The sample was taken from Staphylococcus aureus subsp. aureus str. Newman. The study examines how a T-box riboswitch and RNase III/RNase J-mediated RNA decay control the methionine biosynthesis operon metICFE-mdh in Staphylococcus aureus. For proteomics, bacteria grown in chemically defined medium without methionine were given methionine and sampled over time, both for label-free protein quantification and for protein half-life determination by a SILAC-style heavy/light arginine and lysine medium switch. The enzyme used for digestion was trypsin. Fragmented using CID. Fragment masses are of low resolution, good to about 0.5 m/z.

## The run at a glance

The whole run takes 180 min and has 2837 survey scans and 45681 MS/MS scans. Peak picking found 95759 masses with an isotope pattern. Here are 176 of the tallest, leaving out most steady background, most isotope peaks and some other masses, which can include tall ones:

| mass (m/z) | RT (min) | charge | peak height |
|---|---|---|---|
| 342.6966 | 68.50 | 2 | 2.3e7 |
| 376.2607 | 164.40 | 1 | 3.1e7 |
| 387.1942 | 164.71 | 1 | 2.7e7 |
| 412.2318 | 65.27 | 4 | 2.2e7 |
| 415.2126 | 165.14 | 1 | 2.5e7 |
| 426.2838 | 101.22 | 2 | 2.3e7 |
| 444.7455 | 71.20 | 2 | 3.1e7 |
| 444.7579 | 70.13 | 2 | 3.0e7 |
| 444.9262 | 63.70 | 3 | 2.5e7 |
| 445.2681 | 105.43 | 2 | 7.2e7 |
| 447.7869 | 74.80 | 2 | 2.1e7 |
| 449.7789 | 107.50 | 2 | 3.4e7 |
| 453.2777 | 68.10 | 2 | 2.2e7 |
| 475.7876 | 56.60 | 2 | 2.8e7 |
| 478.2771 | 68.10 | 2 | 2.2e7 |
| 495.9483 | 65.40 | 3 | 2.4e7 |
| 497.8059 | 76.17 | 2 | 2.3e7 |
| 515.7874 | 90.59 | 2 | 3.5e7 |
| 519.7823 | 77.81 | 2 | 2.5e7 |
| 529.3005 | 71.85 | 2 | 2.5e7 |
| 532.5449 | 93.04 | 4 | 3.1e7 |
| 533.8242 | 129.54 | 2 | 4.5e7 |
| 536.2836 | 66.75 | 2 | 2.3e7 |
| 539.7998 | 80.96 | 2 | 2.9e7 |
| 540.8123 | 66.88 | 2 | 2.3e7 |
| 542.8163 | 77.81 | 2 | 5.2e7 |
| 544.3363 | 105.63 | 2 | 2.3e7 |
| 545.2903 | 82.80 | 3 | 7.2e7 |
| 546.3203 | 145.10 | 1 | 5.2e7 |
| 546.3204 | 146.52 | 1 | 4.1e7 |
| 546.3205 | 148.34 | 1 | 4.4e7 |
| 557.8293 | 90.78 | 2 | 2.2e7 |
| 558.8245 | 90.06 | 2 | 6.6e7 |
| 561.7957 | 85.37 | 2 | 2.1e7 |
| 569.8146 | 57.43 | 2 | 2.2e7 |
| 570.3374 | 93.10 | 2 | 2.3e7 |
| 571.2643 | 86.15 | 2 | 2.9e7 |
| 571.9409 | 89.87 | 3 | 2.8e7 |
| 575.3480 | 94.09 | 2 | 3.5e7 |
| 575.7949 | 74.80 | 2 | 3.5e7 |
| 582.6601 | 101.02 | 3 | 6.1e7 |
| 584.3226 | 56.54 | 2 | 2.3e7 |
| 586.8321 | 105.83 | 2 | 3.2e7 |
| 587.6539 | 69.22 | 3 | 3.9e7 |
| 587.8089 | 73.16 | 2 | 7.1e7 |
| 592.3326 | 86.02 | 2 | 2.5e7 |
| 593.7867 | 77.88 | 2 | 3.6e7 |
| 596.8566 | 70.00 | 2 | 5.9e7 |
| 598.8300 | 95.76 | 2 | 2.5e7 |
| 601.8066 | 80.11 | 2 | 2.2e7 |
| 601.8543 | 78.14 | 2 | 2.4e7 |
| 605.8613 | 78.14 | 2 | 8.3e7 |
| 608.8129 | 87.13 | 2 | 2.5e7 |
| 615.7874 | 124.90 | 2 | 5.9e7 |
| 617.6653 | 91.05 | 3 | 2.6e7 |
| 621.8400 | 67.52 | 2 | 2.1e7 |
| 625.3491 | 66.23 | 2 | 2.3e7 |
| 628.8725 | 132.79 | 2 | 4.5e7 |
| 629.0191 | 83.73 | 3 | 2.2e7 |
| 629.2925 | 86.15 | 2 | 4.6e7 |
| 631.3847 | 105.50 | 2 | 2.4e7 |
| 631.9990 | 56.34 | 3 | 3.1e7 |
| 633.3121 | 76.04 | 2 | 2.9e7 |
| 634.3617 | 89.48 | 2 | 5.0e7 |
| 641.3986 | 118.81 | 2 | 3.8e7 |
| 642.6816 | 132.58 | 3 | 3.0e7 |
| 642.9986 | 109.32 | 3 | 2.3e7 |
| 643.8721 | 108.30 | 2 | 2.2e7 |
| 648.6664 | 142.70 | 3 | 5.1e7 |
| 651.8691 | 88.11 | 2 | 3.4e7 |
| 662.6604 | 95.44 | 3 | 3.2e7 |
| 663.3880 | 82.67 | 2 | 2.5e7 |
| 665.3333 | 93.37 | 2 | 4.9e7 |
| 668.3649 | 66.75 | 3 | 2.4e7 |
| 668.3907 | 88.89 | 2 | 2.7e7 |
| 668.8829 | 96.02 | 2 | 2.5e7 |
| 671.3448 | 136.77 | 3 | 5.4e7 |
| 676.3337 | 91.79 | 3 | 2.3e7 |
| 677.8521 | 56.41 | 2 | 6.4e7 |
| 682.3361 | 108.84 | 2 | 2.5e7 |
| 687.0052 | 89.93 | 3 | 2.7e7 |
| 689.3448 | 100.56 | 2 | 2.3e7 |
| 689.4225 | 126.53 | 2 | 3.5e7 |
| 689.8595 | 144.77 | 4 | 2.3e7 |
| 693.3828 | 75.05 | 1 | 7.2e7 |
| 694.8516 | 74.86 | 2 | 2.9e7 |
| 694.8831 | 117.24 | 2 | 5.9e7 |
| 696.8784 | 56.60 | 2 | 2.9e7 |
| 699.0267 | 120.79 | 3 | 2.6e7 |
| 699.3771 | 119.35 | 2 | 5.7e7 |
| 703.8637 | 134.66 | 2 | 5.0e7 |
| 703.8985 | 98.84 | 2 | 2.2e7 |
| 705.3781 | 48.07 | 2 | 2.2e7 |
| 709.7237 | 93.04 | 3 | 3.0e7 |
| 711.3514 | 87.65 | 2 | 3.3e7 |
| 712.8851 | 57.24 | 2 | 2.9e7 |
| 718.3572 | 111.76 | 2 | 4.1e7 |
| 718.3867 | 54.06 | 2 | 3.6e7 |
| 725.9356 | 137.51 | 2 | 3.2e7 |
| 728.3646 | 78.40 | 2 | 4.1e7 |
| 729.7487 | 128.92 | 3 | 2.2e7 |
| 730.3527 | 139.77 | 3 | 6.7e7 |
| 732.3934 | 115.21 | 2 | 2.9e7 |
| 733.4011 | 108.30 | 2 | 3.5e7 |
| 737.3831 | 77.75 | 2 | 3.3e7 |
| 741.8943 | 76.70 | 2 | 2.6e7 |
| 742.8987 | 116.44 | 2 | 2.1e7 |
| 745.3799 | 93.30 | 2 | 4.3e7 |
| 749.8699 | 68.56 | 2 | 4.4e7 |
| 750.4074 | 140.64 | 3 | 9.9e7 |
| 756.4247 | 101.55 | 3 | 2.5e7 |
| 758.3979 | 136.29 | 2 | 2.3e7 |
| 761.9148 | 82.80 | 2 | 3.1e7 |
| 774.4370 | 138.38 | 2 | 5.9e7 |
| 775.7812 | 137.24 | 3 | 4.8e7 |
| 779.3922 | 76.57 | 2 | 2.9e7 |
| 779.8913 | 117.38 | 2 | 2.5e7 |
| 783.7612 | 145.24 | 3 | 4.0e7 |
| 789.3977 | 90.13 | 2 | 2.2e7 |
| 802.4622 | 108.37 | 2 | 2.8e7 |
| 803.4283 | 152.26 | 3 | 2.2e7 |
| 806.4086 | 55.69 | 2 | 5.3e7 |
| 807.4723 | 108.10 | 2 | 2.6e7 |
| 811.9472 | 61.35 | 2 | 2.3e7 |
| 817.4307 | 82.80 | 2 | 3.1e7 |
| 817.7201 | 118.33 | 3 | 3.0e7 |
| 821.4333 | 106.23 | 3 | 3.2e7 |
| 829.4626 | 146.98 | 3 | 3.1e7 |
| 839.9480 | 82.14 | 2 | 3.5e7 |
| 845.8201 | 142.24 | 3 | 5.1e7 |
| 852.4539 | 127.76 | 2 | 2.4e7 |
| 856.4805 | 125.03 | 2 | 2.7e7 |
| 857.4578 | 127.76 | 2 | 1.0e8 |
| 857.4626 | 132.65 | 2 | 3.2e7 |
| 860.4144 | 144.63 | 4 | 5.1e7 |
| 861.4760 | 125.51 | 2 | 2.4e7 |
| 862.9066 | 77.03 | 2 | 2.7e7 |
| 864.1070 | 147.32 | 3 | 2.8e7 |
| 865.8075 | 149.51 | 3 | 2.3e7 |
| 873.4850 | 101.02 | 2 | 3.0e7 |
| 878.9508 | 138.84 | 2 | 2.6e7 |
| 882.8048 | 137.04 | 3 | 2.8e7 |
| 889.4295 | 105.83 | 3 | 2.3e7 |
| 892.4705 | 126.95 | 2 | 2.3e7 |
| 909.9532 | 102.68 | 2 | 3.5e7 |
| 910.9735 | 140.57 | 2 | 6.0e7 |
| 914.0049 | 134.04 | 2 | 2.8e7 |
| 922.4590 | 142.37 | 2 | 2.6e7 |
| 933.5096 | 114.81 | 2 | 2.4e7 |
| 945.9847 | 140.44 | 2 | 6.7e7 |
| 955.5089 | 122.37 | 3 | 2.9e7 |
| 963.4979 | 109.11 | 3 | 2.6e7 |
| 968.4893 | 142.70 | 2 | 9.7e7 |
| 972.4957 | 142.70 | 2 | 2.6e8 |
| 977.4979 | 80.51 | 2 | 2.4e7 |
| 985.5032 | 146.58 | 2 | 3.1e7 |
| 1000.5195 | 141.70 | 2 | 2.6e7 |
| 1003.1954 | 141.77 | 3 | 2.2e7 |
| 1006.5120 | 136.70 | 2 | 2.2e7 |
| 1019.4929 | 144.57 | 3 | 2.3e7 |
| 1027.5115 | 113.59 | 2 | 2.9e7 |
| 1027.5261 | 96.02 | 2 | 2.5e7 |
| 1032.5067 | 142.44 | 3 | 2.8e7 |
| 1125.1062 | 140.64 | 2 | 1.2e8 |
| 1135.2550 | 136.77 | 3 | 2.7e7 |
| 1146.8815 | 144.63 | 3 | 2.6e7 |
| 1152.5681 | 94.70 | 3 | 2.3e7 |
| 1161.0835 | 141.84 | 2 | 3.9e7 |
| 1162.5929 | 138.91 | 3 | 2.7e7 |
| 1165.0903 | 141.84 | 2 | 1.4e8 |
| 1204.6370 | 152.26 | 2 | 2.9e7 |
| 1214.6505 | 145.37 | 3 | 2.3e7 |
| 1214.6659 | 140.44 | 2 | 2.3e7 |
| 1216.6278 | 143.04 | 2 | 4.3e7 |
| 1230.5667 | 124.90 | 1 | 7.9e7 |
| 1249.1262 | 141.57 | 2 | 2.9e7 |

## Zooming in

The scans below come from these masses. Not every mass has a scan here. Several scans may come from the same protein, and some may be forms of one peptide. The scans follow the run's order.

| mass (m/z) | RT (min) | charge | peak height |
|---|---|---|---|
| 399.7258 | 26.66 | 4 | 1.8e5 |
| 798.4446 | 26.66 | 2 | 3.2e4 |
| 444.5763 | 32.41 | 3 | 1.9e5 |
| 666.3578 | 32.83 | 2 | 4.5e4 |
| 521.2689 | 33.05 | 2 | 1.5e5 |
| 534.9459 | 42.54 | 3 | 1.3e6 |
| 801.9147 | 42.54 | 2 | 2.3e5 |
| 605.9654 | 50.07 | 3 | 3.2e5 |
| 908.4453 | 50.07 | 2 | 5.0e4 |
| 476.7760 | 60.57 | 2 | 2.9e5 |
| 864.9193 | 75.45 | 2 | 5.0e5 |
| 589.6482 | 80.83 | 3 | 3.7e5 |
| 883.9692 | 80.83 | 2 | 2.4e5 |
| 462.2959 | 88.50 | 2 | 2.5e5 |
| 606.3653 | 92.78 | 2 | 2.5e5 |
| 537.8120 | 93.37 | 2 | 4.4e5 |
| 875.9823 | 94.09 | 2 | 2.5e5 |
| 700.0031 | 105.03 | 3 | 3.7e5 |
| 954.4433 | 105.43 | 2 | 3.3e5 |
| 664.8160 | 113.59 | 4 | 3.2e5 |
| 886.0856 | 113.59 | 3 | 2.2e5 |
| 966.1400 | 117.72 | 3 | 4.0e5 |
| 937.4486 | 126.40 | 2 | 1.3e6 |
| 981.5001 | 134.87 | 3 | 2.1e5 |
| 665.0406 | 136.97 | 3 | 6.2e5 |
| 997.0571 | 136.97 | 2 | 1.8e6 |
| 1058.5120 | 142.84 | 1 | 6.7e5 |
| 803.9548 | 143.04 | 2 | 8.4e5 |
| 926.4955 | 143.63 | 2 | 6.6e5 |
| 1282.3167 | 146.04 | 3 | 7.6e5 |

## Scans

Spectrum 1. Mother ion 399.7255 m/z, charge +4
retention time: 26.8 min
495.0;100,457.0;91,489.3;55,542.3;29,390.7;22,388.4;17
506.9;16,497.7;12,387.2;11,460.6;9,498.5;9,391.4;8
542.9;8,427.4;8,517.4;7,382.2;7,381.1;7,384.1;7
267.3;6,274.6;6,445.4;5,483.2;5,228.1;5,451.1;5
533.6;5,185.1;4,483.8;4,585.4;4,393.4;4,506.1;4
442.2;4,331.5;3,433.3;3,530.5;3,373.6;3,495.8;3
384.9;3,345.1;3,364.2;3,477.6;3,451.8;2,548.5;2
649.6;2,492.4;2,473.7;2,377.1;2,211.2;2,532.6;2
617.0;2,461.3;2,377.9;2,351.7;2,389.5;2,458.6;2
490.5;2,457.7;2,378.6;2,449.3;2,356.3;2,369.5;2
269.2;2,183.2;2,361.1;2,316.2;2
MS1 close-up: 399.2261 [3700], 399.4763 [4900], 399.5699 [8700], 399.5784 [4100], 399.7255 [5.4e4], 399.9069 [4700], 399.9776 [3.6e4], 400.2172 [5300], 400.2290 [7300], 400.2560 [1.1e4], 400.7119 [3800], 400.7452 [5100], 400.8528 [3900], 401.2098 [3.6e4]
Peak assignments: 390.7 (y9(3+)); 427.4 (b4); 457.0 (y11(3+)); 489.3 (y12-H2O(3+)); 495.0 (y12(3+))
Proposed sequence: LNAQK(+8)LEEENK(+8)QK(+8) [probable]
Source protein: ATP synthase subunit b (atpF, A6QIV1)

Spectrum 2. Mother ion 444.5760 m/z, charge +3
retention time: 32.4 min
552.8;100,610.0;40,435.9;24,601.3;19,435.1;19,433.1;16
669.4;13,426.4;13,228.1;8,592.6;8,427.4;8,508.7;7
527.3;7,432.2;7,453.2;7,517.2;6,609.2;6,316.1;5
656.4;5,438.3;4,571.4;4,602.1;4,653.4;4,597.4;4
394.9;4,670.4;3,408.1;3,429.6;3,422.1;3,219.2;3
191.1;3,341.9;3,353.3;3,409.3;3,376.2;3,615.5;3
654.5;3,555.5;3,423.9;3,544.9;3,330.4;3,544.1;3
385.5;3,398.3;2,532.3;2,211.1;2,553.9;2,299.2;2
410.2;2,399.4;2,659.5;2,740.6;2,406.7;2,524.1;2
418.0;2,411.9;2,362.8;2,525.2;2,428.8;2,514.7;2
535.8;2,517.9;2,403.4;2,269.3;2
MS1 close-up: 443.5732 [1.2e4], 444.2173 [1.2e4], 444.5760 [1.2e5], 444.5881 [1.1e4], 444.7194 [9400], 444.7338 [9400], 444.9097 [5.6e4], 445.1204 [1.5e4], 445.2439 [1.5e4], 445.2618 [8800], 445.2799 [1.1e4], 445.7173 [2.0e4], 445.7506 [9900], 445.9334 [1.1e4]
Peak assignments: 228.1 (b2); 299.2 (b3); 398.3 (y3); 527.3 (y4); 552.8 (y9(2+)); 601.3 (y10-H2O(2+) or y10-NH3(2+)); 610.0 (y10(2+)); 656.4 (y5)
Proposed sequence: LNAQK(+8)LEEENK(+8) [confident]
Source protein: ATP synthase subunit b (atpF, A6QIV1)

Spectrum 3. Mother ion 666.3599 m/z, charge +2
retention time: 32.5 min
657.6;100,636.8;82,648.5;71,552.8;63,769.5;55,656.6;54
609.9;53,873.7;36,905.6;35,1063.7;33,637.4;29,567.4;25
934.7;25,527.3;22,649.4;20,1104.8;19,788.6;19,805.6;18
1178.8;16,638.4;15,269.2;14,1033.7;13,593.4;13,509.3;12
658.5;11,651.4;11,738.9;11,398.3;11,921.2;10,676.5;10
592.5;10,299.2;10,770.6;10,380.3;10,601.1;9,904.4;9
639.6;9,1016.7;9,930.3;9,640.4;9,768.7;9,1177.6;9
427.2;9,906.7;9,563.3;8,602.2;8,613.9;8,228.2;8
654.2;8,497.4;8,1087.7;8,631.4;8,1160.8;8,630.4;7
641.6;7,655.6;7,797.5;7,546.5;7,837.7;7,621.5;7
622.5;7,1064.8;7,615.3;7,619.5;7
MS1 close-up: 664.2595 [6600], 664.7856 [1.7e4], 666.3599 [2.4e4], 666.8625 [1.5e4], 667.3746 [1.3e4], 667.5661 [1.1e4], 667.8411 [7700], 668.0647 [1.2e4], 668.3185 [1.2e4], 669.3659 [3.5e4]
The same neutral mass as scan 2, at another charge and at about the same time. The peaks in common include that scan's b2, b3, y3, y4, y5, y9(2+) and y10(2+).
Peak assignments: 228.2 (b2); 269.2 (y2); 299.2 (b3); 380.3 (y3-H2O); 398.3 (y3); 427.2 (b4); 509.3 (y4-H2O); 527.3 (y4); 546.5 (b5-NH3); 552.8 (y9(2+)); 563.3 (b5); 609.9 (y10(2+)); 656.6 (y5); 657.6 (precursor-H2O(2+)); 676.5 (b6); 769.5 (y6); 770.6 (y6 13C); 788.6 (b7-NH3); 805.6 (b7); 905.6 (y7); 906.7 (y7 13C); 934.7 (b8); 1016.7 (y8-NH3); 1033.7 (y8); 1063.7 (b9); 1064.8 (b9 13C); 1087.7 (y9-NH3); 1104.8 (y9); 1160.8 (b10-NH3); 1177.6 (b10)
Proposed sequence: LNAQK(+8)LEEENK(+8) [confident]
Source protein: ATP synthase subunit b (atpF, A6QIV1)

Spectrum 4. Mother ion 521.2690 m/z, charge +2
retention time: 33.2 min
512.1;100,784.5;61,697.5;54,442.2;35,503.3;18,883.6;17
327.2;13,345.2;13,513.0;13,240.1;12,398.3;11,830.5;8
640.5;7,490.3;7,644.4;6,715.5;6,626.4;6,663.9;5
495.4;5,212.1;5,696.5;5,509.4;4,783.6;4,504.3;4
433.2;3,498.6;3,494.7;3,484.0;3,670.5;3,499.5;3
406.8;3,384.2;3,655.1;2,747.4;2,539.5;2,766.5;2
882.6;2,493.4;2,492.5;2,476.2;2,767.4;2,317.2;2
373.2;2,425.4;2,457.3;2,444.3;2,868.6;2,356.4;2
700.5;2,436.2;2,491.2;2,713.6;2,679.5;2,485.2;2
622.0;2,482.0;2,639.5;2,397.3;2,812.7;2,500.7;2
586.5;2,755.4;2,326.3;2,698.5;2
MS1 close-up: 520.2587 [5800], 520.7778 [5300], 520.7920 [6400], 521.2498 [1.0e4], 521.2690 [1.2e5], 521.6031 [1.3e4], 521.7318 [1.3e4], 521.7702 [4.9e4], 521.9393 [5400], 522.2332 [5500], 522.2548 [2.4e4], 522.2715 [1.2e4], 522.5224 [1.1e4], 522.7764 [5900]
Peak assignments: 212.1 (y2); 240.1 (b3-H2O); 317.2 (a4); 327.2 (y3 or b4-H2O); 345.2 (b4); 398.3 (y4); 442.2 (y9(2+)); 493.4 (y5-H2O); 503.3 (a6); 512.1 (precursor-H2O(2+)); 626.4 (b7-H2O); 640.5 (y6); 644.4 (b7); 697.5 (y7); 698.5 (y7 13C); 715.5 (b8); 766.5 (y8-H2O); 784.5 (y8); 830.5 (b9); 883.6 (y9)
Proposed sequence: GTVSGEIADGK(+8) [confident]
Source protein: dITP/XTP pyrophosphatase (SAV1152, P64309)

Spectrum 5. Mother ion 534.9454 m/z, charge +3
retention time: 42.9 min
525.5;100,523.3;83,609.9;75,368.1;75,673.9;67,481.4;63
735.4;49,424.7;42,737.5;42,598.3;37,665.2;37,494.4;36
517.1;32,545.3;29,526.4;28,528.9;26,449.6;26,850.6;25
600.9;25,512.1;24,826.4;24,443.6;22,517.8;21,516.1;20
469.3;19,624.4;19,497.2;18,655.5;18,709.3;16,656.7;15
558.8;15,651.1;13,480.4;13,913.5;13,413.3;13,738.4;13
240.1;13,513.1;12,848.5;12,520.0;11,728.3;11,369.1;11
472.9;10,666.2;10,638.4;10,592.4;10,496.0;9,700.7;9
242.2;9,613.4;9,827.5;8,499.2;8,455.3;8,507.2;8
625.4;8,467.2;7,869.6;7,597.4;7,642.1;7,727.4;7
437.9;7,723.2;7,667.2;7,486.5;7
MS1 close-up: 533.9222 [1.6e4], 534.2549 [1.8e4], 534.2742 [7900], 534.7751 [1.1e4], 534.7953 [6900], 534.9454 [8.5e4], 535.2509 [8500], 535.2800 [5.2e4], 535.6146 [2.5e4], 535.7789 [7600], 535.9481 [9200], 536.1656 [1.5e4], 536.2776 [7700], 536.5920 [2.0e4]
Peak assignments: 240.1 (b2-NH3 or y6-H2O(3+)); 368.1 (y6(2+)); 424.7 (y7(2+)); 469.3 (y4); 481.4 (y8(2+)); 494.4 (b8-H2O(2+)); 497.2 (b4-NH3); 545.3 (y9(2+)); 598.3 (y5); 609.9 (y10(2+)); 624.4 (b5-H2O); 625.4 (b5-H2O 13C); 642.1 (b5); 673.9 (y11(2+)); 735.4 (y6); 848.5 (y7)
Proposed sequence: QQQEQIIHEANVR(+10) [confident]
Source protein: ATP synthase subunit b (atpF, A6QIV1)

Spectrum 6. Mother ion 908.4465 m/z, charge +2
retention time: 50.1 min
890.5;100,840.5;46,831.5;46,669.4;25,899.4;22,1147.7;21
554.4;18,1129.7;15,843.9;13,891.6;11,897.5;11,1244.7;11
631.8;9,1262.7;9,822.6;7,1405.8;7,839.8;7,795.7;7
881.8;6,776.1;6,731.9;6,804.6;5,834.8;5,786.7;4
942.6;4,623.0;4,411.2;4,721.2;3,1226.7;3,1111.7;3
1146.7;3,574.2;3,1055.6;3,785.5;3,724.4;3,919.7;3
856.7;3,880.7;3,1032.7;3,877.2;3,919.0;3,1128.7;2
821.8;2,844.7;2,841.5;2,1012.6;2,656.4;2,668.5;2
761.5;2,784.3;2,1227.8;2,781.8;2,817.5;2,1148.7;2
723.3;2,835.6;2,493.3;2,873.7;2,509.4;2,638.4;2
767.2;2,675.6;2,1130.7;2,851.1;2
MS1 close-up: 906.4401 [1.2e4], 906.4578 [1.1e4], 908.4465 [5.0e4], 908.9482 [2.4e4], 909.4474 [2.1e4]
Peak assignments: 411.2 (b3); 554.4 (y5); 631.8 (b10(2+)); 669.4 (y6); 804.6 (b6); 831.5 (b14(2+)); 843.9 (y14(2+)); 897.5 (y8); 899.4 (precursor-H2O(2+)); 919.7 (b7); 1012.6 (y9); 1032.7 (b8); 1129.7 (b9-H2O); 1147.7 (b9); 1148.7 (b9 13C); 1244.7 (b10-H2O); 1262.7 (b10); 1405.8 (y12)
Proposed sequence: ER(+10)DINR(+10)DIDDAEQAK(+8) [confident]
Source protein: ATP synthase subunit b (atpF, A6QIV1)

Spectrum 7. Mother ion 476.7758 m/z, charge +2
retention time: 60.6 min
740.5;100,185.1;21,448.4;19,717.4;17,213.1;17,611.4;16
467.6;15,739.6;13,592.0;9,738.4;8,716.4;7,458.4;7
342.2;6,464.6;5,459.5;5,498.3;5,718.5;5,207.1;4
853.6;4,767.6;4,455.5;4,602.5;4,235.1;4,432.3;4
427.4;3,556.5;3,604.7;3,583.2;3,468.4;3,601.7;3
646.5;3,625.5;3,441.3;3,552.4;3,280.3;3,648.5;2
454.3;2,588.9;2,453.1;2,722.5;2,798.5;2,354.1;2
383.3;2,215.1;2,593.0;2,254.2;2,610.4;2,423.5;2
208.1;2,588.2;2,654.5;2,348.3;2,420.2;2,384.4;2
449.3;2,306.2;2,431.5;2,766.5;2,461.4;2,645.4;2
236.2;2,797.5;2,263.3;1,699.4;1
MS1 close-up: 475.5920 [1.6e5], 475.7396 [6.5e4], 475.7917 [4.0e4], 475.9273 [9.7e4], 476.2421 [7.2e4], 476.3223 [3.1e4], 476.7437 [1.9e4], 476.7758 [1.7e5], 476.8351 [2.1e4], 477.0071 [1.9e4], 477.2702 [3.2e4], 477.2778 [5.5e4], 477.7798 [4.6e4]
Peak assignments: 185.1 (a2); 213.1 (b2); 254.2 (y2); 383.3 (y3); 455.5 (b4); 467.6 (precursor-H2O(2+)); 498.3 (y4); 552.4 (b5-H2O); 611.4 (y5); 699.4 (b6); 722.5 (y6-H2O); 740.5 (y6); 798.5 (b7); 853.6 (y7)
Proposed sequence: VIEIDEVK(+8) [confident]
Source protein: Uncharacterized protein (NWMN_2584, A0A0H3KAS3)

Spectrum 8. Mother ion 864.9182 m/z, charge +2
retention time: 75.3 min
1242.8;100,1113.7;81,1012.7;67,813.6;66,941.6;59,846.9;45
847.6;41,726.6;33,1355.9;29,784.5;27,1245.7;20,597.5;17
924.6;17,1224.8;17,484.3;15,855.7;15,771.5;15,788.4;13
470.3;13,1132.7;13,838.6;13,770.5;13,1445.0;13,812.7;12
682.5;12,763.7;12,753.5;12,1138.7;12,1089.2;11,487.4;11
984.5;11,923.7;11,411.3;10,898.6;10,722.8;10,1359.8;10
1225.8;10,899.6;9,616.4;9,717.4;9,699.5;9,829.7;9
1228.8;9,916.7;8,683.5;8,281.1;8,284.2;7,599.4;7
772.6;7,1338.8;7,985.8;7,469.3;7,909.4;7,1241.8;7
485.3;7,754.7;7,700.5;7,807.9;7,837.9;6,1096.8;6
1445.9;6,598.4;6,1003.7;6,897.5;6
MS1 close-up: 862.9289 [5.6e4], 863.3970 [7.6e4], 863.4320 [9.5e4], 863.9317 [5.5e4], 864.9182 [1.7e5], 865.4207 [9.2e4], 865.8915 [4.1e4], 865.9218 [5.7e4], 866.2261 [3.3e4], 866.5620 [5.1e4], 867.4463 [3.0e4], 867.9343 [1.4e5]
Peak assignments: 469.3 (b5-H2O); 470.3 (b5-NH3); 484.3 (y4); 487.4 (b5); 597.5 (y5); 599.4 (b6-NH3); 616.4 (b6); 699.5 (b7-H2O); 717.4 (b7); 726.6 (y6); 770.5 (b8-H2O); 771.5 (b8-NH3); 788.4 (b8); 813.6 (y7); 829.7 (y15(2+)); 898.6 (b9-H2O); 916.7 (b9); 923.7 (y8-H2O); 924.6 (y8-NH3); 941.6 (y8); 1003.7 (b10); 1012.7 (y9); 1096.8 (y10-NH3); 1113.7 (y10); 1132.7 (b11); 1224.8 (y11-H2O); 1242.8 (y11); 1245.7 (b12); 1338.8 (y12-NH3); 1355.9 (y12); 1359.8 (b13)
Proposed sequence: ANGMIETAQSEINSQK(+8) [confident]
Source protein: ATP synthase subunit b (atpF, A6QIV1)

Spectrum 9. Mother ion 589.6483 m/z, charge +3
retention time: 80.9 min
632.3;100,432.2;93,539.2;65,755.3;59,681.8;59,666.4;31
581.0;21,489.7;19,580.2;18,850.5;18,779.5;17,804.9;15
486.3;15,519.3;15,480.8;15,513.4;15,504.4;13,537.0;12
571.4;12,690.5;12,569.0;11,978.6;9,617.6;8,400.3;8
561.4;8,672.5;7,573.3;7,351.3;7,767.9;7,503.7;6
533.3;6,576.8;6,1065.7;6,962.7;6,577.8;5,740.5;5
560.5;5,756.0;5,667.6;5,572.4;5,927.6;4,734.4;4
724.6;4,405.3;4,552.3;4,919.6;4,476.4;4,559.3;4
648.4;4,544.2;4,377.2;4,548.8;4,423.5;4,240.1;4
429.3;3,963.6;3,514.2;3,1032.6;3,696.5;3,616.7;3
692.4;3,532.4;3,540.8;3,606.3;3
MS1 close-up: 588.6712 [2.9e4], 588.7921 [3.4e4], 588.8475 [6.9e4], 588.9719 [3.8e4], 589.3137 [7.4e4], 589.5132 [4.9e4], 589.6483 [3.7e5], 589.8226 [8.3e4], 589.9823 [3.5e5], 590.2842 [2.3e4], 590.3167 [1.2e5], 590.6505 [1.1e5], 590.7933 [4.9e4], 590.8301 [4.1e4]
Peak assignments: 351.3 (y2); 405.3 (b4); 432.2 (y8(2+)); 480.8 (y9-H2O(2+)); 486.3 (b5-H2O); 489.7 (y9(2+)); 504.4 (b5); 537.0 (y15(3+)); 539.2 (y10(2+)); 632.3 (y12(2+)); 672.5 (b7-H2O); 681.8 (y13(2+)); 690.5 (b7); 692.4 (y6-NH3); 755.3 (y14(2+)); 804.9 (y15(2+)); 978.6 (y9)
Proposed sequence: GTVFVSVVDPGVGSDR(+10)R(+10) [confident]
Source protein: Uncharacterized protein (NWMN_2584, A0A0H3KAS3)

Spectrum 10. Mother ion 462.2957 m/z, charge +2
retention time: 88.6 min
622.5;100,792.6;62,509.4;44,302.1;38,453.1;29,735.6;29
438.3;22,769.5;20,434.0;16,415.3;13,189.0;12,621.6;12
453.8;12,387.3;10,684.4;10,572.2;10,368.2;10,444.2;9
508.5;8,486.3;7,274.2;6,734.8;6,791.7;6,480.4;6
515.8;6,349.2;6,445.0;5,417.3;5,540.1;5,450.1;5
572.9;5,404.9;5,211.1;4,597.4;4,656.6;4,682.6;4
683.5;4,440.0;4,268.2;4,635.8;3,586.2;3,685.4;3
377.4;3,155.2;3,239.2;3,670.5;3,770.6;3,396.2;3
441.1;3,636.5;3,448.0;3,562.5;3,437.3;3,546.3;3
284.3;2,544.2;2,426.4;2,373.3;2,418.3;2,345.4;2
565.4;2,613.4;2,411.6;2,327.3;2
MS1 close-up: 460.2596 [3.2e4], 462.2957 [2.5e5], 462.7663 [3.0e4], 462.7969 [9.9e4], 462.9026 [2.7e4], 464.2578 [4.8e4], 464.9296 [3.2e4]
Peak assignments: 155.2 (y1); 189.0 (b2); 268.2 (y2); 274.2 (a3); 302.1 (b3); 368.2 (y7(2+)); 387.3 (a4); 415.3 (b4); 438.3 (y4); 453.1 (precursor-H2O(2+)); 486.3 (b5); 509.4 (y5); 622.5 (y6); 735.6 (y7); 769.5 (b8); 770.6 (b8 13C); 792.6 (y8)
Proposed sequence: MGIIAGIIK(+8) [confident]
Source protein: Phenol-soluble modulin alpha 1 peptide (psmA1, P0C7Y5) (or a close relative)

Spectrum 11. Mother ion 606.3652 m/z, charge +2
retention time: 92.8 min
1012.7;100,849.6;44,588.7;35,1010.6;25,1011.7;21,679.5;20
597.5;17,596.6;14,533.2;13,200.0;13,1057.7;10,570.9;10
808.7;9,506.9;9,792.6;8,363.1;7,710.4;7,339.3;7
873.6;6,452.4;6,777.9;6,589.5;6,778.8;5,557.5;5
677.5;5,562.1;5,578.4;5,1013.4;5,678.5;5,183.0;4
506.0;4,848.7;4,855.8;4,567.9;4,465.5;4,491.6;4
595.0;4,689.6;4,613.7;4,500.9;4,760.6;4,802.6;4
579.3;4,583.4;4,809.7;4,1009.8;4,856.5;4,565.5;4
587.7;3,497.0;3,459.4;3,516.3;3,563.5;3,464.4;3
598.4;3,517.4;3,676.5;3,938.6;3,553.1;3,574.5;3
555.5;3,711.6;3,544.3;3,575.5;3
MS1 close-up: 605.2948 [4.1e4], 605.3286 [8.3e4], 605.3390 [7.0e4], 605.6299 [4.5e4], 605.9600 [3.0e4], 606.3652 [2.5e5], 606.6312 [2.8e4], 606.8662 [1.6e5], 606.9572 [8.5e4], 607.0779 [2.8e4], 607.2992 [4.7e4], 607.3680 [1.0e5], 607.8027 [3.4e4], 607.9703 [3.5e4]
Peak assignments: 183.0 (b2-NH3); 200.0 (b2); 339.3 (y3); 452.4 (y4); 506.9 (y9(2+)); 516.3 (b5-NH3); 533.2 (b5); 565.5 (y5); 570.9 (y10(2+)); 597.5 (precursor-H2O(2+)); 679.5 (y6); 760.6 (b7); 792.6 (y7); 849.6 (y8); 856.5 (b8-NH3); 873.6 (b8); 1012.7 (y9); 1057.7 (b10)
Proposed sequence: AQYGINIIAIK(+8) [confident]
Source protein: Uncharacterized protein (NWMN_0954, A0A0H3K7D4)

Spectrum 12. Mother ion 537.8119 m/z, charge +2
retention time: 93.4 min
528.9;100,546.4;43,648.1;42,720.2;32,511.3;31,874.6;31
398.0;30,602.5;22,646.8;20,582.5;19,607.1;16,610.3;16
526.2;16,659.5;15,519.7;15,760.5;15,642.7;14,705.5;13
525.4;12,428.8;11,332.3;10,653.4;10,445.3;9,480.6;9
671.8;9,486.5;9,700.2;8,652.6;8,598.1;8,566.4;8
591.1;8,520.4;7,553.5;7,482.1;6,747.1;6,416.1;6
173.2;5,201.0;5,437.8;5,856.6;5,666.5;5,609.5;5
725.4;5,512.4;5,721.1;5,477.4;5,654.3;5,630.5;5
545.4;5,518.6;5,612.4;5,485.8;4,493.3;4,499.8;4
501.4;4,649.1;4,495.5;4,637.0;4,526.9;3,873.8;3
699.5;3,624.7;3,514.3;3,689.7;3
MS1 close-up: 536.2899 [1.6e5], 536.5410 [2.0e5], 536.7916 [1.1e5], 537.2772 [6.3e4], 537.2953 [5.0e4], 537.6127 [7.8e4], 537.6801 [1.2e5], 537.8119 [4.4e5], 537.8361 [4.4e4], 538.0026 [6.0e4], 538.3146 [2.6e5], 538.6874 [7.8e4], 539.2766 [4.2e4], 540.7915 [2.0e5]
Peak assignments: 173.2 (a2); 332.3 (y2); 428.8 (y7-H2O(2+)); 437.8 (y7(2+)); 445.3 (y3); 501.4 (a5); 511.3 (b5-H2O); 528.9 (precursor-H2O(2+)); 546.4 (y4); 612.4 (b6-H2O); 630.5 (b6); 659.5 (y5); 725.4 (b7-H2O); 760.5 (y6); 856.6 (y7-H2O); 874.6 (y7)
Proposed sequence: SLNTLTIFR(+10) [confident]
Source protein: Glycerol uptake operon antiterminator regulatory protein (glpP, A0A0H3K8F7)

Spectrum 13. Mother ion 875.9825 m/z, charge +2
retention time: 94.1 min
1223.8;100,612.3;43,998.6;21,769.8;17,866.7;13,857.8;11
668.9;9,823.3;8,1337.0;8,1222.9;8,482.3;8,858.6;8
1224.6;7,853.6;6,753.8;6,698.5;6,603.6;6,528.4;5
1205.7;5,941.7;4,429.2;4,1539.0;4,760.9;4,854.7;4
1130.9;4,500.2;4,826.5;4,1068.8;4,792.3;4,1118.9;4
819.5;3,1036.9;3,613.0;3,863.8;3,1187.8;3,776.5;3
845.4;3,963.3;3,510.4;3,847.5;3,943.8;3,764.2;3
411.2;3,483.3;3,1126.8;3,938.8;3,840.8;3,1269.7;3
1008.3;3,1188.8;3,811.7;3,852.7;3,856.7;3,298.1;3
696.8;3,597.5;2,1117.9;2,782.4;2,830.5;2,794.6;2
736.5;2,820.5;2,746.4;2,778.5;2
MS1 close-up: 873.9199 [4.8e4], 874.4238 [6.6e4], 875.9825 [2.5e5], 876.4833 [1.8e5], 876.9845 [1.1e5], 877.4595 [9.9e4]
Peak assignments: 298.1 (y2); 528.4 (y9(2+)); 597.5 (b6); 819.5 (y15(2+)); 853.6 (y7); 854.7 (y7 13C); 866.7 (precursor-H2O(2+))
Proposed sequence: LGQAINVDSIEALEIR(+10) [unlikely]; AKQTVSQLAHLNNAQK [unlikely]
Different peptides fit this precursor.
Source protein: Uncharacterized protein (NWMN_2584, A0A0H3KAS3), if the peptide is right

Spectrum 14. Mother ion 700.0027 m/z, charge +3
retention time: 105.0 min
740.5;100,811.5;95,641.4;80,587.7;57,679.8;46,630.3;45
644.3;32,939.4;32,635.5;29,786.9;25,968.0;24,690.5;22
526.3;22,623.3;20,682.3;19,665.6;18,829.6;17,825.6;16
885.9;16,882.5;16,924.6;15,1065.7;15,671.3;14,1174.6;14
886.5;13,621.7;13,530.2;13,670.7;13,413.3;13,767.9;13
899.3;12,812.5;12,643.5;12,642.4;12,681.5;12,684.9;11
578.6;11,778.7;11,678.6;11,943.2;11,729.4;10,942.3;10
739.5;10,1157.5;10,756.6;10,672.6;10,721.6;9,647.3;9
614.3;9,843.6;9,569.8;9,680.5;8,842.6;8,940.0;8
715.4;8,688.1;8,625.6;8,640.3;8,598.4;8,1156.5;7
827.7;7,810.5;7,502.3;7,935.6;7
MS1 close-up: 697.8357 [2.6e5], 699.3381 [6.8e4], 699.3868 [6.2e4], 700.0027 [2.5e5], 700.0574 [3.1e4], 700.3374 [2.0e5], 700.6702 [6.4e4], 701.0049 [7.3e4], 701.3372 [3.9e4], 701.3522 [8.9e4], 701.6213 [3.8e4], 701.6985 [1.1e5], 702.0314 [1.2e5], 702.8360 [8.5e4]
Peak assignments: 413.3 (y3); 526.3 (y4); 530.2 (b9(2+)); 587.7 (b10(2+)); 635.5 (b11-H2O(2+)); 641.4 (y5); 642.4 (y5 13C); 644.3 (b11(2+)); 679.8 (b12(2+)); 729.4 (b13(2+)); 740.5 (y6); 767.9 (y13(2+)); 786.9 (b14(2+)); 811.5 (y7); 812.5 (y7 13C); 825.6 (y14(2+)); 843.6 (b15(2+)); 882.5 (y15(2+)); 924.6 (y8); 939.4 (y16(2+)); 968.0 (y17(2+)); 1156.5 (b10-H2O)
Proposed sequence: YGNNDDR(+10)VDDIAVDLVER(+10) [confident]
Source protein: Formate acetyltransferase (pflB, Q99WZ7)

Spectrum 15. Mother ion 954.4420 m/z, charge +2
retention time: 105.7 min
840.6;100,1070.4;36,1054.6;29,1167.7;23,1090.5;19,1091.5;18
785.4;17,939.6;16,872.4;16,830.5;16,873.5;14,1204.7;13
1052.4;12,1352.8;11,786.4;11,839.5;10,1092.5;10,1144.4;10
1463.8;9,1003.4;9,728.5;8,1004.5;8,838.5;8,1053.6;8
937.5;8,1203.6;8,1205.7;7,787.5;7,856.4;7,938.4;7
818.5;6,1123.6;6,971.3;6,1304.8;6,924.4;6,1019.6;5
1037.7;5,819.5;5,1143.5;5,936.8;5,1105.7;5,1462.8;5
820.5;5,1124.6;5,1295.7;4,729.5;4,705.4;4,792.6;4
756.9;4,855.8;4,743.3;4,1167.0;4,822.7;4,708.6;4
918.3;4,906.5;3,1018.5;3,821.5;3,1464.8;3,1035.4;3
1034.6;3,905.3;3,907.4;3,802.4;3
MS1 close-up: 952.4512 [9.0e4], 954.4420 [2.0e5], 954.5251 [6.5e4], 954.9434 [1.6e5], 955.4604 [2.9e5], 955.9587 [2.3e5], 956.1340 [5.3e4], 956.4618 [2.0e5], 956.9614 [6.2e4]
Peak assignments: 705.4 (b6); 728.5 (y6); 729.5 (y6 13C); 785.4 (y7); 786.4 (y7 13C); 818.5 (b7); 872.4 (y8); 1003.4 (y9); 1018.5 (b9-H2O); 1019.6 (b9-NH3); 1090.5 (y10); 1123.6 (b10); 1124.6 (b10 13C); 1203.6 (y11); 1462.8 (y13)
Proposed sequence: AQFVC(cam)VISMSGPDMETK(+8) [probable]
Source protein: dITP/XTP pyrophosphatase (SAV1152, P64309)

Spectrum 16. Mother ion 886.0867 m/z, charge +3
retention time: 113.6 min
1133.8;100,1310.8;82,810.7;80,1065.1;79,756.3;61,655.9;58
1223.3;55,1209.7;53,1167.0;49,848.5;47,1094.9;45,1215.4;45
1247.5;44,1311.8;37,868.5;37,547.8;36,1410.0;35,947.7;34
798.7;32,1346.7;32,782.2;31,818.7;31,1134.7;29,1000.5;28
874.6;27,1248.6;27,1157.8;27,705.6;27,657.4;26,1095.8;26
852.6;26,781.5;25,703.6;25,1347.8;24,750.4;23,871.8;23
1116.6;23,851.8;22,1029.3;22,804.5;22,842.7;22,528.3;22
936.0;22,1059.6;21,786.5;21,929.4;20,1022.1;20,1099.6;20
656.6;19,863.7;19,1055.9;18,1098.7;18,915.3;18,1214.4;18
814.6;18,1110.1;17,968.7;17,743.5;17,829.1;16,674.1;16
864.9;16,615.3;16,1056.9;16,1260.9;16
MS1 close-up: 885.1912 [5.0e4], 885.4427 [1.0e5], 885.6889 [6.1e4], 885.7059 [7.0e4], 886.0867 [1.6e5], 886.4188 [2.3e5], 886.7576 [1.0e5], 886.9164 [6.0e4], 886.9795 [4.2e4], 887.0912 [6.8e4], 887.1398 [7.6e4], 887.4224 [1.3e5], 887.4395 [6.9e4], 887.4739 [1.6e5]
Peak assignments: 528.3 (b4); 655.9 (y11(2+)); 657.4 (b5); 674.1 (b11(2+)); 703.6 (y6); 705.6 (y12(2+)); 756.3 (y19(3+)); 782.2 (b13(2+)); 786.5 (b6); 810.7 (y20(3+)); 814.6 (y14(2+)); 818.7 (y7); 848.5 (y21(3+)); 871.8 (y15(2+)); 936.0 (y16(2+)); 947.7 (y8); 968.7 (b16-H2O(2+)); 1000.5 (y17(2+)); 1065.1 (y18(2+)); 1094.9 (y9); 1095.8 (y9 13C); 1098.7 (b9-H2O); 1116.6 (b9); 1133.8 (y19(2+)); 1157.8 (b19-H2O(2+)); 1167.0 (b19(2+)); 1209.7 (y10); 1214.4 (b20-H2O(2+)); 1215.4 (y20(2+)); 1223.3 (b20(2+)); 1310.8 (y11); 1311.8 (y11 13C); 1346.7 (b11); 1347.8 (b11 13C); 1410.0 (y12)
Proposed sequence: LNYHEEENSMVTDFEDLK(+8)ELGK(+8) [confident]
Source protein: Staphylococcal protein (ACR79_14080, X5E2E6)

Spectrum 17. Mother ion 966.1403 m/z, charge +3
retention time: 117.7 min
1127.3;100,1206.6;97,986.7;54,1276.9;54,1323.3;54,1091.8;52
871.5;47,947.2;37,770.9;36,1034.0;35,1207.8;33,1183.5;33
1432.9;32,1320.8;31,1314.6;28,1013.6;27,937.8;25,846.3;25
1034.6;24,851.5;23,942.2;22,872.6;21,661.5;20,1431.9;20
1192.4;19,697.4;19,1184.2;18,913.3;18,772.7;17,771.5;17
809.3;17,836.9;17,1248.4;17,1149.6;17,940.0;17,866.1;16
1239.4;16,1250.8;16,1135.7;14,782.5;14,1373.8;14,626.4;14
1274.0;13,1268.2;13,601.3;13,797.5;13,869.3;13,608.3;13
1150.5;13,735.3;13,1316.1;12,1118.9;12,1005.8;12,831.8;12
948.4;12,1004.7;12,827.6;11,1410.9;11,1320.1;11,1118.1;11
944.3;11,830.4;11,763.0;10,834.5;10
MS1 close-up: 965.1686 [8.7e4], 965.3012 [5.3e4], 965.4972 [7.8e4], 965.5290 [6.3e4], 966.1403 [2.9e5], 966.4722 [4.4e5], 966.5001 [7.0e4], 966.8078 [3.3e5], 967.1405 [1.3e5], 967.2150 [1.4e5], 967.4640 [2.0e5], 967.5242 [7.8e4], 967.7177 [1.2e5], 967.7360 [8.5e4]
Peak assignments: 626.4 (b7-H2O); 661.5 (y5); 697.4 (b8-H2O); 763.0 (y13(2+)); 772.7 (b16(2+)); 827.6 (y14(2+)); 830.4 (b9); 846.3 (b17(2+)); 871.5 (y7); 872.6 (y7 13C); 937.8 (y16(2+)); 947.2 (b19-H2O(2+) or y26(3+)); 986.7 (y8); 1004.7 (b20-H2O(2+)); 1005.8 (y17(2+)); 1013.6 (b20(2+)); 1034.0 (y18(2+)); 1091.8 (y19(2+)); 1127.3 (y20(2+)); 1149.6 (y9); 1150.5 (y9 13C); 1192.4 (b23(2+)); 1206.6 (y10); 1248.4 (y22(2+)); 1274.0 (b24(2+)); 1276.9 (y23(2+)); 1320.1 (y24(2+)); 1323.3 (b25(2+)); 1410.9 (y12)
Proposed sequence: GTVSGEIADGK(+8)YGENGFGYDPIFYVPK(+8) [confident]
Source protein: dITP/XTP pyrophosphatase (SAV1152, P64309)

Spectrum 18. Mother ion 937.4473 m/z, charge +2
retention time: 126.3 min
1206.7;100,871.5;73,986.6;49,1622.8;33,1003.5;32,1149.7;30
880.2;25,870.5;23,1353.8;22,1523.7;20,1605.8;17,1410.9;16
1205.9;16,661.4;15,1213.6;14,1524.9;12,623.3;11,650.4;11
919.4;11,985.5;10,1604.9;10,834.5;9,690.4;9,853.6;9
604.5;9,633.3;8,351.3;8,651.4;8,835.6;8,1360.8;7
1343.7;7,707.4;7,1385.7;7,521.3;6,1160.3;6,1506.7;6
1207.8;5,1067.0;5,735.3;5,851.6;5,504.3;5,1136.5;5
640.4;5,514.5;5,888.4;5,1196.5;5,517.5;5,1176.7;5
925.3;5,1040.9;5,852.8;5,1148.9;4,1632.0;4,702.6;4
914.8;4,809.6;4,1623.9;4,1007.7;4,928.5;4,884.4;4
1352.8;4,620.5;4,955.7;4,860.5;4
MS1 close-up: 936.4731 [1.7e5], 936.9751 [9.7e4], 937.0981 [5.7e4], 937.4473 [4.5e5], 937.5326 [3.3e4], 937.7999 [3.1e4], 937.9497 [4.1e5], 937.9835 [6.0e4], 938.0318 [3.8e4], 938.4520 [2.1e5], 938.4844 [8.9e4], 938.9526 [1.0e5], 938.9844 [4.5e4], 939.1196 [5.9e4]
Against scan 17, this peptide measures about 1022.52 Da lighter. Recurring here: that scan's y5, y7, y8, y9, y10 and y12.
Peak assignments: 351.3 (y3); 504.3 (b5-NH3); 514.5 (y4); 521.3 (b5); 640.4 (a6); 650.4 (b6-H2O); 661.4 (y5); 707.4 (b7-H2O); 853.6 (y7-H2O); 860.5 (a8); 870.5 (b8-H2O); 871.5 (y7); 888.4 (b8); 928.5 (precursor-H2O(2+)); 985.5 (b9-H2O); 986.6 (y8); 1003.5 (b9); 1149.7 (y9); 1196.5 (b11-NH3); 1206.7 (y10); 1207.8 (y10 13C); 1213.6 (b11); 1343.7 (b12-NH3); 1353.8 (y11); 1360.8 (b12); 1410.9 (y12); 1523.7 (b13); 1604.9 (b14-H2O); 1605.8 (b14-NH3); 1622.8 (b14); 1623.9 (b14 13C)
Proposed sequence: YGENGFGYDPIFYVPK(+8) [confident]
Source protein: dITP/XTP pyrophosphatase (SAV1152, P64309)

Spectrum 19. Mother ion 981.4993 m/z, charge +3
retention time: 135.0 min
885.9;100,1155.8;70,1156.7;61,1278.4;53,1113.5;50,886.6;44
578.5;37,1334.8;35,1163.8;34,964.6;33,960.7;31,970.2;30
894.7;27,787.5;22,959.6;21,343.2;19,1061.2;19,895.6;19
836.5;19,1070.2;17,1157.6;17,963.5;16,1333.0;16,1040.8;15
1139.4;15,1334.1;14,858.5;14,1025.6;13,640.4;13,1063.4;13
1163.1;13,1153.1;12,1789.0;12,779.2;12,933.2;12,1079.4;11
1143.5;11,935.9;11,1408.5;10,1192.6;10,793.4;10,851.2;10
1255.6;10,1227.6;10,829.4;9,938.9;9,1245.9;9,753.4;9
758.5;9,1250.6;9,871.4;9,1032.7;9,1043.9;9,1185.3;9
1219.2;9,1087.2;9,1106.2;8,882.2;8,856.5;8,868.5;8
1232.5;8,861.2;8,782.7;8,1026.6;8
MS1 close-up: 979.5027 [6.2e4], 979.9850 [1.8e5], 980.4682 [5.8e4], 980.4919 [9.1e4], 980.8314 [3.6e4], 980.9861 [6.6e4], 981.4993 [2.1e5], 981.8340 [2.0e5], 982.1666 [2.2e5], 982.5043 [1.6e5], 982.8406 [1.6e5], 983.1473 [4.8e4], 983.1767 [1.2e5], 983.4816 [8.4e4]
Peak assignments: 578.5 (y11(2+)); 640.4 (y6); 779.2 (b13-H2O(2+)); 787.5 (y7); 858.5 (y8); 882.2 (y16(2+)); 885.9 (b15-H2O(2+)); 894.7 (b15(2+)); 933.2 (b25(3+) or y25-H2O(3+)); 938.9 (y17(2+)); 959.6 (y9); 1113.5 (y20(2+)); 1155.8 (y11); 1156.7 (y11 13C); 1163.1 (y21(2+)); 1163.8 (b10-NH3); 1333.0 (b24-H2O(2+))
Proposed sequence: QFITEVTTFLHQENVPVTAFGK(+8)GENQ [probable]
Source protein: Uncharacterized protein (NWMN_0799, A0A0H3K6Z1)

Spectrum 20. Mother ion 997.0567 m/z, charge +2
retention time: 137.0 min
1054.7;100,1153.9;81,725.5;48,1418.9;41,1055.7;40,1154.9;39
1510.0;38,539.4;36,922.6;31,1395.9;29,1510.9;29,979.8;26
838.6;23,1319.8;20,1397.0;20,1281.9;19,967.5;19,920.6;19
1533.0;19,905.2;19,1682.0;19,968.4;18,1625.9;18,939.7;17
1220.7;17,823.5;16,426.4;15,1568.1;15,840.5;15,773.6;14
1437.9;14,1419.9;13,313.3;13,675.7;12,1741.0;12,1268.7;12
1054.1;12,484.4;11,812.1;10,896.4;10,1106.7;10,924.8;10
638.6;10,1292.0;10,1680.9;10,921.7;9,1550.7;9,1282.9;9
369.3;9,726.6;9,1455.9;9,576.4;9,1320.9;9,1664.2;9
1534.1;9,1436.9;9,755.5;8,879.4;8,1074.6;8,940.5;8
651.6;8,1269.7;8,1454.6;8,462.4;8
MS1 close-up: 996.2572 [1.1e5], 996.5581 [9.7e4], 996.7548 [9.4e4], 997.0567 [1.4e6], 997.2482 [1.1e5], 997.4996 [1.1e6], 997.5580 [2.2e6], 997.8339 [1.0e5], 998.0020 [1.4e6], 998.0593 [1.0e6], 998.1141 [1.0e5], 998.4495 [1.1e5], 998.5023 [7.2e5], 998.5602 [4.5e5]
Peak assignments: 313.3 (y3); 426.4 (y4); 484.4 (b5); 539.4 (y5); 638.6 (y6); 725.5 (y7); 726.6 (y7 13C); 755.5 (y14(2+)); 812.1 (y15(2+)); 823.5 (b8-NH3); 838.6 (y8); 840.5 (b8); 905.2 (y17(2+)); 922.6 (b9-NH3); 939.7 (b9); 940.5 (b9 13C); 967.5 (y9); 1054.7 (y10); 1055.7 (y10 13C); 1153.9 (y11); 1154.9 (y11 13C); 1268.7 (b12); 1269.7 (b12 13C); 1281.9 (y12); 1282.9 (y12 13C); 1395.9 (y13); 1397.0 (y13 13C); 1436.9 (b14-H2O); 1437.9 (b14-NH3); 1454.6 (b14); 1510.0 (y14); 1510.9 (y14 13C); 1568.1 (b15); 1680.9 (b16)
Proposed sequence: AIADINNQVSELSVLIASK(+8) [confident]
Source protein: ATP synthase subunit b (atpF, A6QIV1)

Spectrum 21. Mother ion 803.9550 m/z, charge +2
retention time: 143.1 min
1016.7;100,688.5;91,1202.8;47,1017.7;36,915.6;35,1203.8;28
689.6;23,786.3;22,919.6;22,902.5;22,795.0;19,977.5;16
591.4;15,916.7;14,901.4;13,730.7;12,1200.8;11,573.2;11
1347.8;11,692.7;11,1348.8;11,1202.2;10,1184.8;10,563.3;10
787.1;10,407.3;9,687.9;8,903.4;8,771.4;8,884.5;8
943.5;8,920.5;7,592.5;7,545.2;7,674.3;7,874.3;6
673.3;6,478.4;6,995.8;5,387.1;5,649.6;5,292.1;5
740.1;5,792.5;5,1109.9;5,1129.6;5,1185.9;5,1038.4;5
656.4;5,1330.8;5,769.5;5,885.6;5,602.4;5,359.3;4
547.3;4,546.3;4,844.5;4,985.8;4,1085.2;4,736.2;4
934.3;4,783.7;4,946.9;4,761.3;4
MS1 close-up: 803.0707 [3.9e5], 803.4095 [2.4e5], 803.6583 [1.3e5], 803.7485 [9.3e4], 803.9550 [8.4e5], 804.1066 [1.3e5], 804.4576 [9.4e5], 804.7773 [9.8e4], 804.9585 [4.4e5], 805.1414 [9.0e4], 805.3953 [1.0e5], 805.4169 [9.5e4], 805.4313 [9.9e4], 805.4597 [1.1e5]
Peak assignments: 407.3 (y3); 478.4 (y4); 563.3 (a5); 573.2 (b5-H2O); 591.4 (b5 or y5); 688.5 (y6); 689.6 (y6 13C); 730.7 (y13(2+)); 795.0 (precursor-H2O(2+)); 902.5 (b8-NH3); 903.4 (b8-NH3 13C); 915.6 (y8); 916.7 (y8 13C); 919.6 (b8); 920.5 (b8 13C); 1016.7 (y9); 1017.7 (y9 13C); 1129.6 (b10); 1184.8 (y10-H2O); 1185.9 (y10-H2O 13C); 1200.8 (b11); 1202.8 (y10); 1203.8 (y10 13C); 1330.8 (b12-NH3); 1347.8 (b12); 1348.8 (b12 13C)
Proposed sequence: FGSLWTNIPLAFLK [confident]
Source protein: Uncharacterized protein (NWMN_2584, A0A0H3KAS3)

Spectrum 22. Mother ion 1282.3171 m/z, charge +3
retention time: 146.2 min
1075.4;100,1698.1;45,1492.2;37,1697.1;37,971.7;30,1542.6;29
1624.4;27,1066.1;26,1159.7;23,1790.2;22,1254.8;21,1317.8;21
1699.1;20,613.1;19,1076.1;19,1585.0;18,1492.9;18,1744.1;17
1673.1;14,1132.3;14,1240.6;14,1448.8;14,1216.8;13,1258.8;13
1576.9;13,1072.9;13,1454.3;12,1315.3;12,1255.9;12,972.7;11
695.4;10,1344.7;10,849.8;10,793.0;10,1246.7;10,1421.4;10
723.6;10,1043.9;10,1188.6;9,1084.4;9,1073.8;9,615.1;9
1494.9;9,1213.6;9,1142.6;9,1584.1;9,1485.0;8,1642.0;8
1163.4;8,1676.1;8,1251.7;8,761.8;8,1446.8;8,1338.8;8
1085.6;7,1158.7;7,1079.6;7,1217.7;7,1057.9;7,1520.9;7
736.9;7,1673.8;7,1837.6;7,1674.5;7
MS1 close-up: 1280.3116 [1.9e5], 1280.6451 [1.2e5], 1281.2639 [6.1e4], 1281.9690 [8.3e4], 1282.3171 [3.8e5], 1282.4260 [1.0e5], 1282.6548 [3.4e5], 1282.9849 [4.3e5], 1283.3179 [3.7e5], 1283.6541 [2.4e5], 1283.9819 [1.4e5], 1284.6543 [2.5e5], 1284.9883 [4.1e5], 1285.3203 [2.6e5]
Peak assignments: 695.4 (y6); 971.7 (y8); 972.7 (y8 13C); 1072.9 (y9); 1073.8 (y9 13C); 1075.4 (y19(2+)); 1159.7 (y10); 1216.8 (y11); 1217.7 (y11 13C); 1254.8 (b11); 1255.9 (b11 13C); 1315.3 (b23(2+)); 1317.8 (y12); 1446.8 (y13); 1584.1 (b14); 1697.1 (b15)
Proposed sequence: VIFPDYHVIGISELIPDFDVEETGSTFEENAILK(+8) [probable]
Source protein: dITP/XTP pyrophosphatase (SAV1152, P64309)

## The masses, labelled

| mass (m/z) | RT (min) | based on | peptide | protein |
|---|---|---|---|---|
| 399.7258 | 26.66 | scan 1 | LNAQK(+8)LEEENK(+8)QK(+8) | atpF |
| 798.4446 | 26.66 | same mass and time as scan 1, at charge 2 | LNAQK(+8)LEEENK(+8)QK(+8) | atpF |
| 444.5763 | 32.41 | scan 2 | LNAQK(+8)LEEENK(+8) | atpF |
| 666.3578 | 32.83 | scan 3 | LNAQK(+8)LEEENK(+8) | atpF |
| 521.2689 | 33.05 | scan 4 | GTVSGEIADGK(+8) | SAV1152 |
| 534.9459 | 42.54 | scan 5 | QQQEQIIHEANVR(+10) | atpF |
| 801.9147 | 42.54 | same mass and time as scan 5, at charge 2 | QQQEQIIHEANVR(+10) | atpF |
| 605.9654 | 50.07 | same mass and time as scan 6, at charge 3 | ER(+10)DINR(+10)DIDDAEQAK(+8) | atpF |
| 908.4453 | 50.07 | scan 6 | ER(+10)DINR(+10)DIDDAEQAK(+8) | atpF |
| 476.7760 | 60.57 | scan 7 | VIEIDEVK(+8) | Uncharacterized protein (A0A0H3KAS3) |
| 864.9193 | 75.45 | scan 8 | ANGMIETAQSEINSQK(+8) | atpF |
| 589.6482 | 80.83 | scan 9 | GTVFVSVVDPGVGSDR(+10)R(+10) | Uncharacterized protein (A0A0H3KAS3) |
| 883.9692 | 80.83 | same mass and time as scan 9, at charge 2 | GTVFVSVVDPGVGSDR(+10)R(+10) | Uncharacterized protein (A0A0H3KAS3) |
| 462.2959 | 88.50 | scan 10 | MGIIAGIIK(+8) | psmA1 (or a close relative) |
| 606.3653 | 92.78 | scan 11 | AQYGINIIAIK(+8) | Uncharacterized protein (A0A0H3K7D4) |
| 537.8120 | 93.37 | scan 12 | SLNTLTIFR(+10) | glpP |
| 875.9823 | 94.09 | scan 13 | LGQAINVDSIEALEIR(+10) (only a guess) | Uncharacterized protein (A0A0H3KAS3), if the peptide is right |
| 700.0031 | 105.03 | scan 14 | YGNNDDR(+10)VDDIAVDLVER(+10) | pflB |
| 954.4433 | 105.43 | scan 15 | AQFVC(cam)VISMSGPDMETK(+8) | SAV1152 |
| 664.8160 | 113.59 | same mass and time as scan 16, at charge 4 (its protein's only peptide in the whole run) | LNYHEEENSMVTDFEDLK(+8)ELGK(+8) | Staphylococcal protein (X5E2E6) (rests on one peptide) |
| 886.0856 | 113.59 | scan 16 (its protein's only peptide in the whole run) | LNYHEEENSMVTDFEDLK(+8)ELGK(+8) | Staphylococcal protein (X5E2E6) (rests on one peptide) |
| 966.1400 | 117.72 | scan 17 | GTVSGEIADGK(+8)YGENGFGYDPIFYVPK(+8) | SAV1152 |
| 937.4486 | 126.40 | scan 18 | YGENGFGYDPIFYVPK(+8) | SAV1152 |
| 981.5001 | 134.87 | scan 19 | QFITEVTTFLHQENVPVTAFGK(+8)GENQ | Uncharacterized protein (A0A0H3K6Z1) |
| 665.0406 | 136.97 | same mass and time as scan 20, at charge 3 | AIADINNQVSELSVLIASK(+8) | atpF |
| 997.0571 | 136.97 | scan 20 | AIADINNQVSELSVLIASK(+8) | atpF |
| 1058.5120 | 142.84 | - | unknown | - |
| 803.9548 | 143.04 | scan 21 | FGSLWTNIPLAFLK | Uncharacterized protein (A0A0H3KAS3) |
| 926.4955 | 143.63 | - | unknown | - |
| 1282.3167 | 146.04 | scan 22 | VIFPDYHVIGISELIPDFDVEETGSTFEENAILK(+8) | SAV1152 |

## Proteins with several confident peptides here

- Scans 1, 2, 3, 5, 6, 8 and 20: 6 peptides of ATP synthase subunit b (atpF, A6QIV1). These scans cover residues 51-78, 99-127 and 130-148 of its 173 residues.
- Scans 4, 15, 17, 18 and 22: 5 peptides of dITP/XTP pyrophosphatase (SAV1152, P64309). These scans cover residues 19-52, 113-129 and 133-159 of its 195 residues.
- Scans 7, 9 and 21: 3 peptides of Uncharacterized protein (NWMN_2584, A0A0H3KAS3). These scans cover residues 63-79, 111-118 and 188-201 of its 282 residues. Scan 13 may belong here too.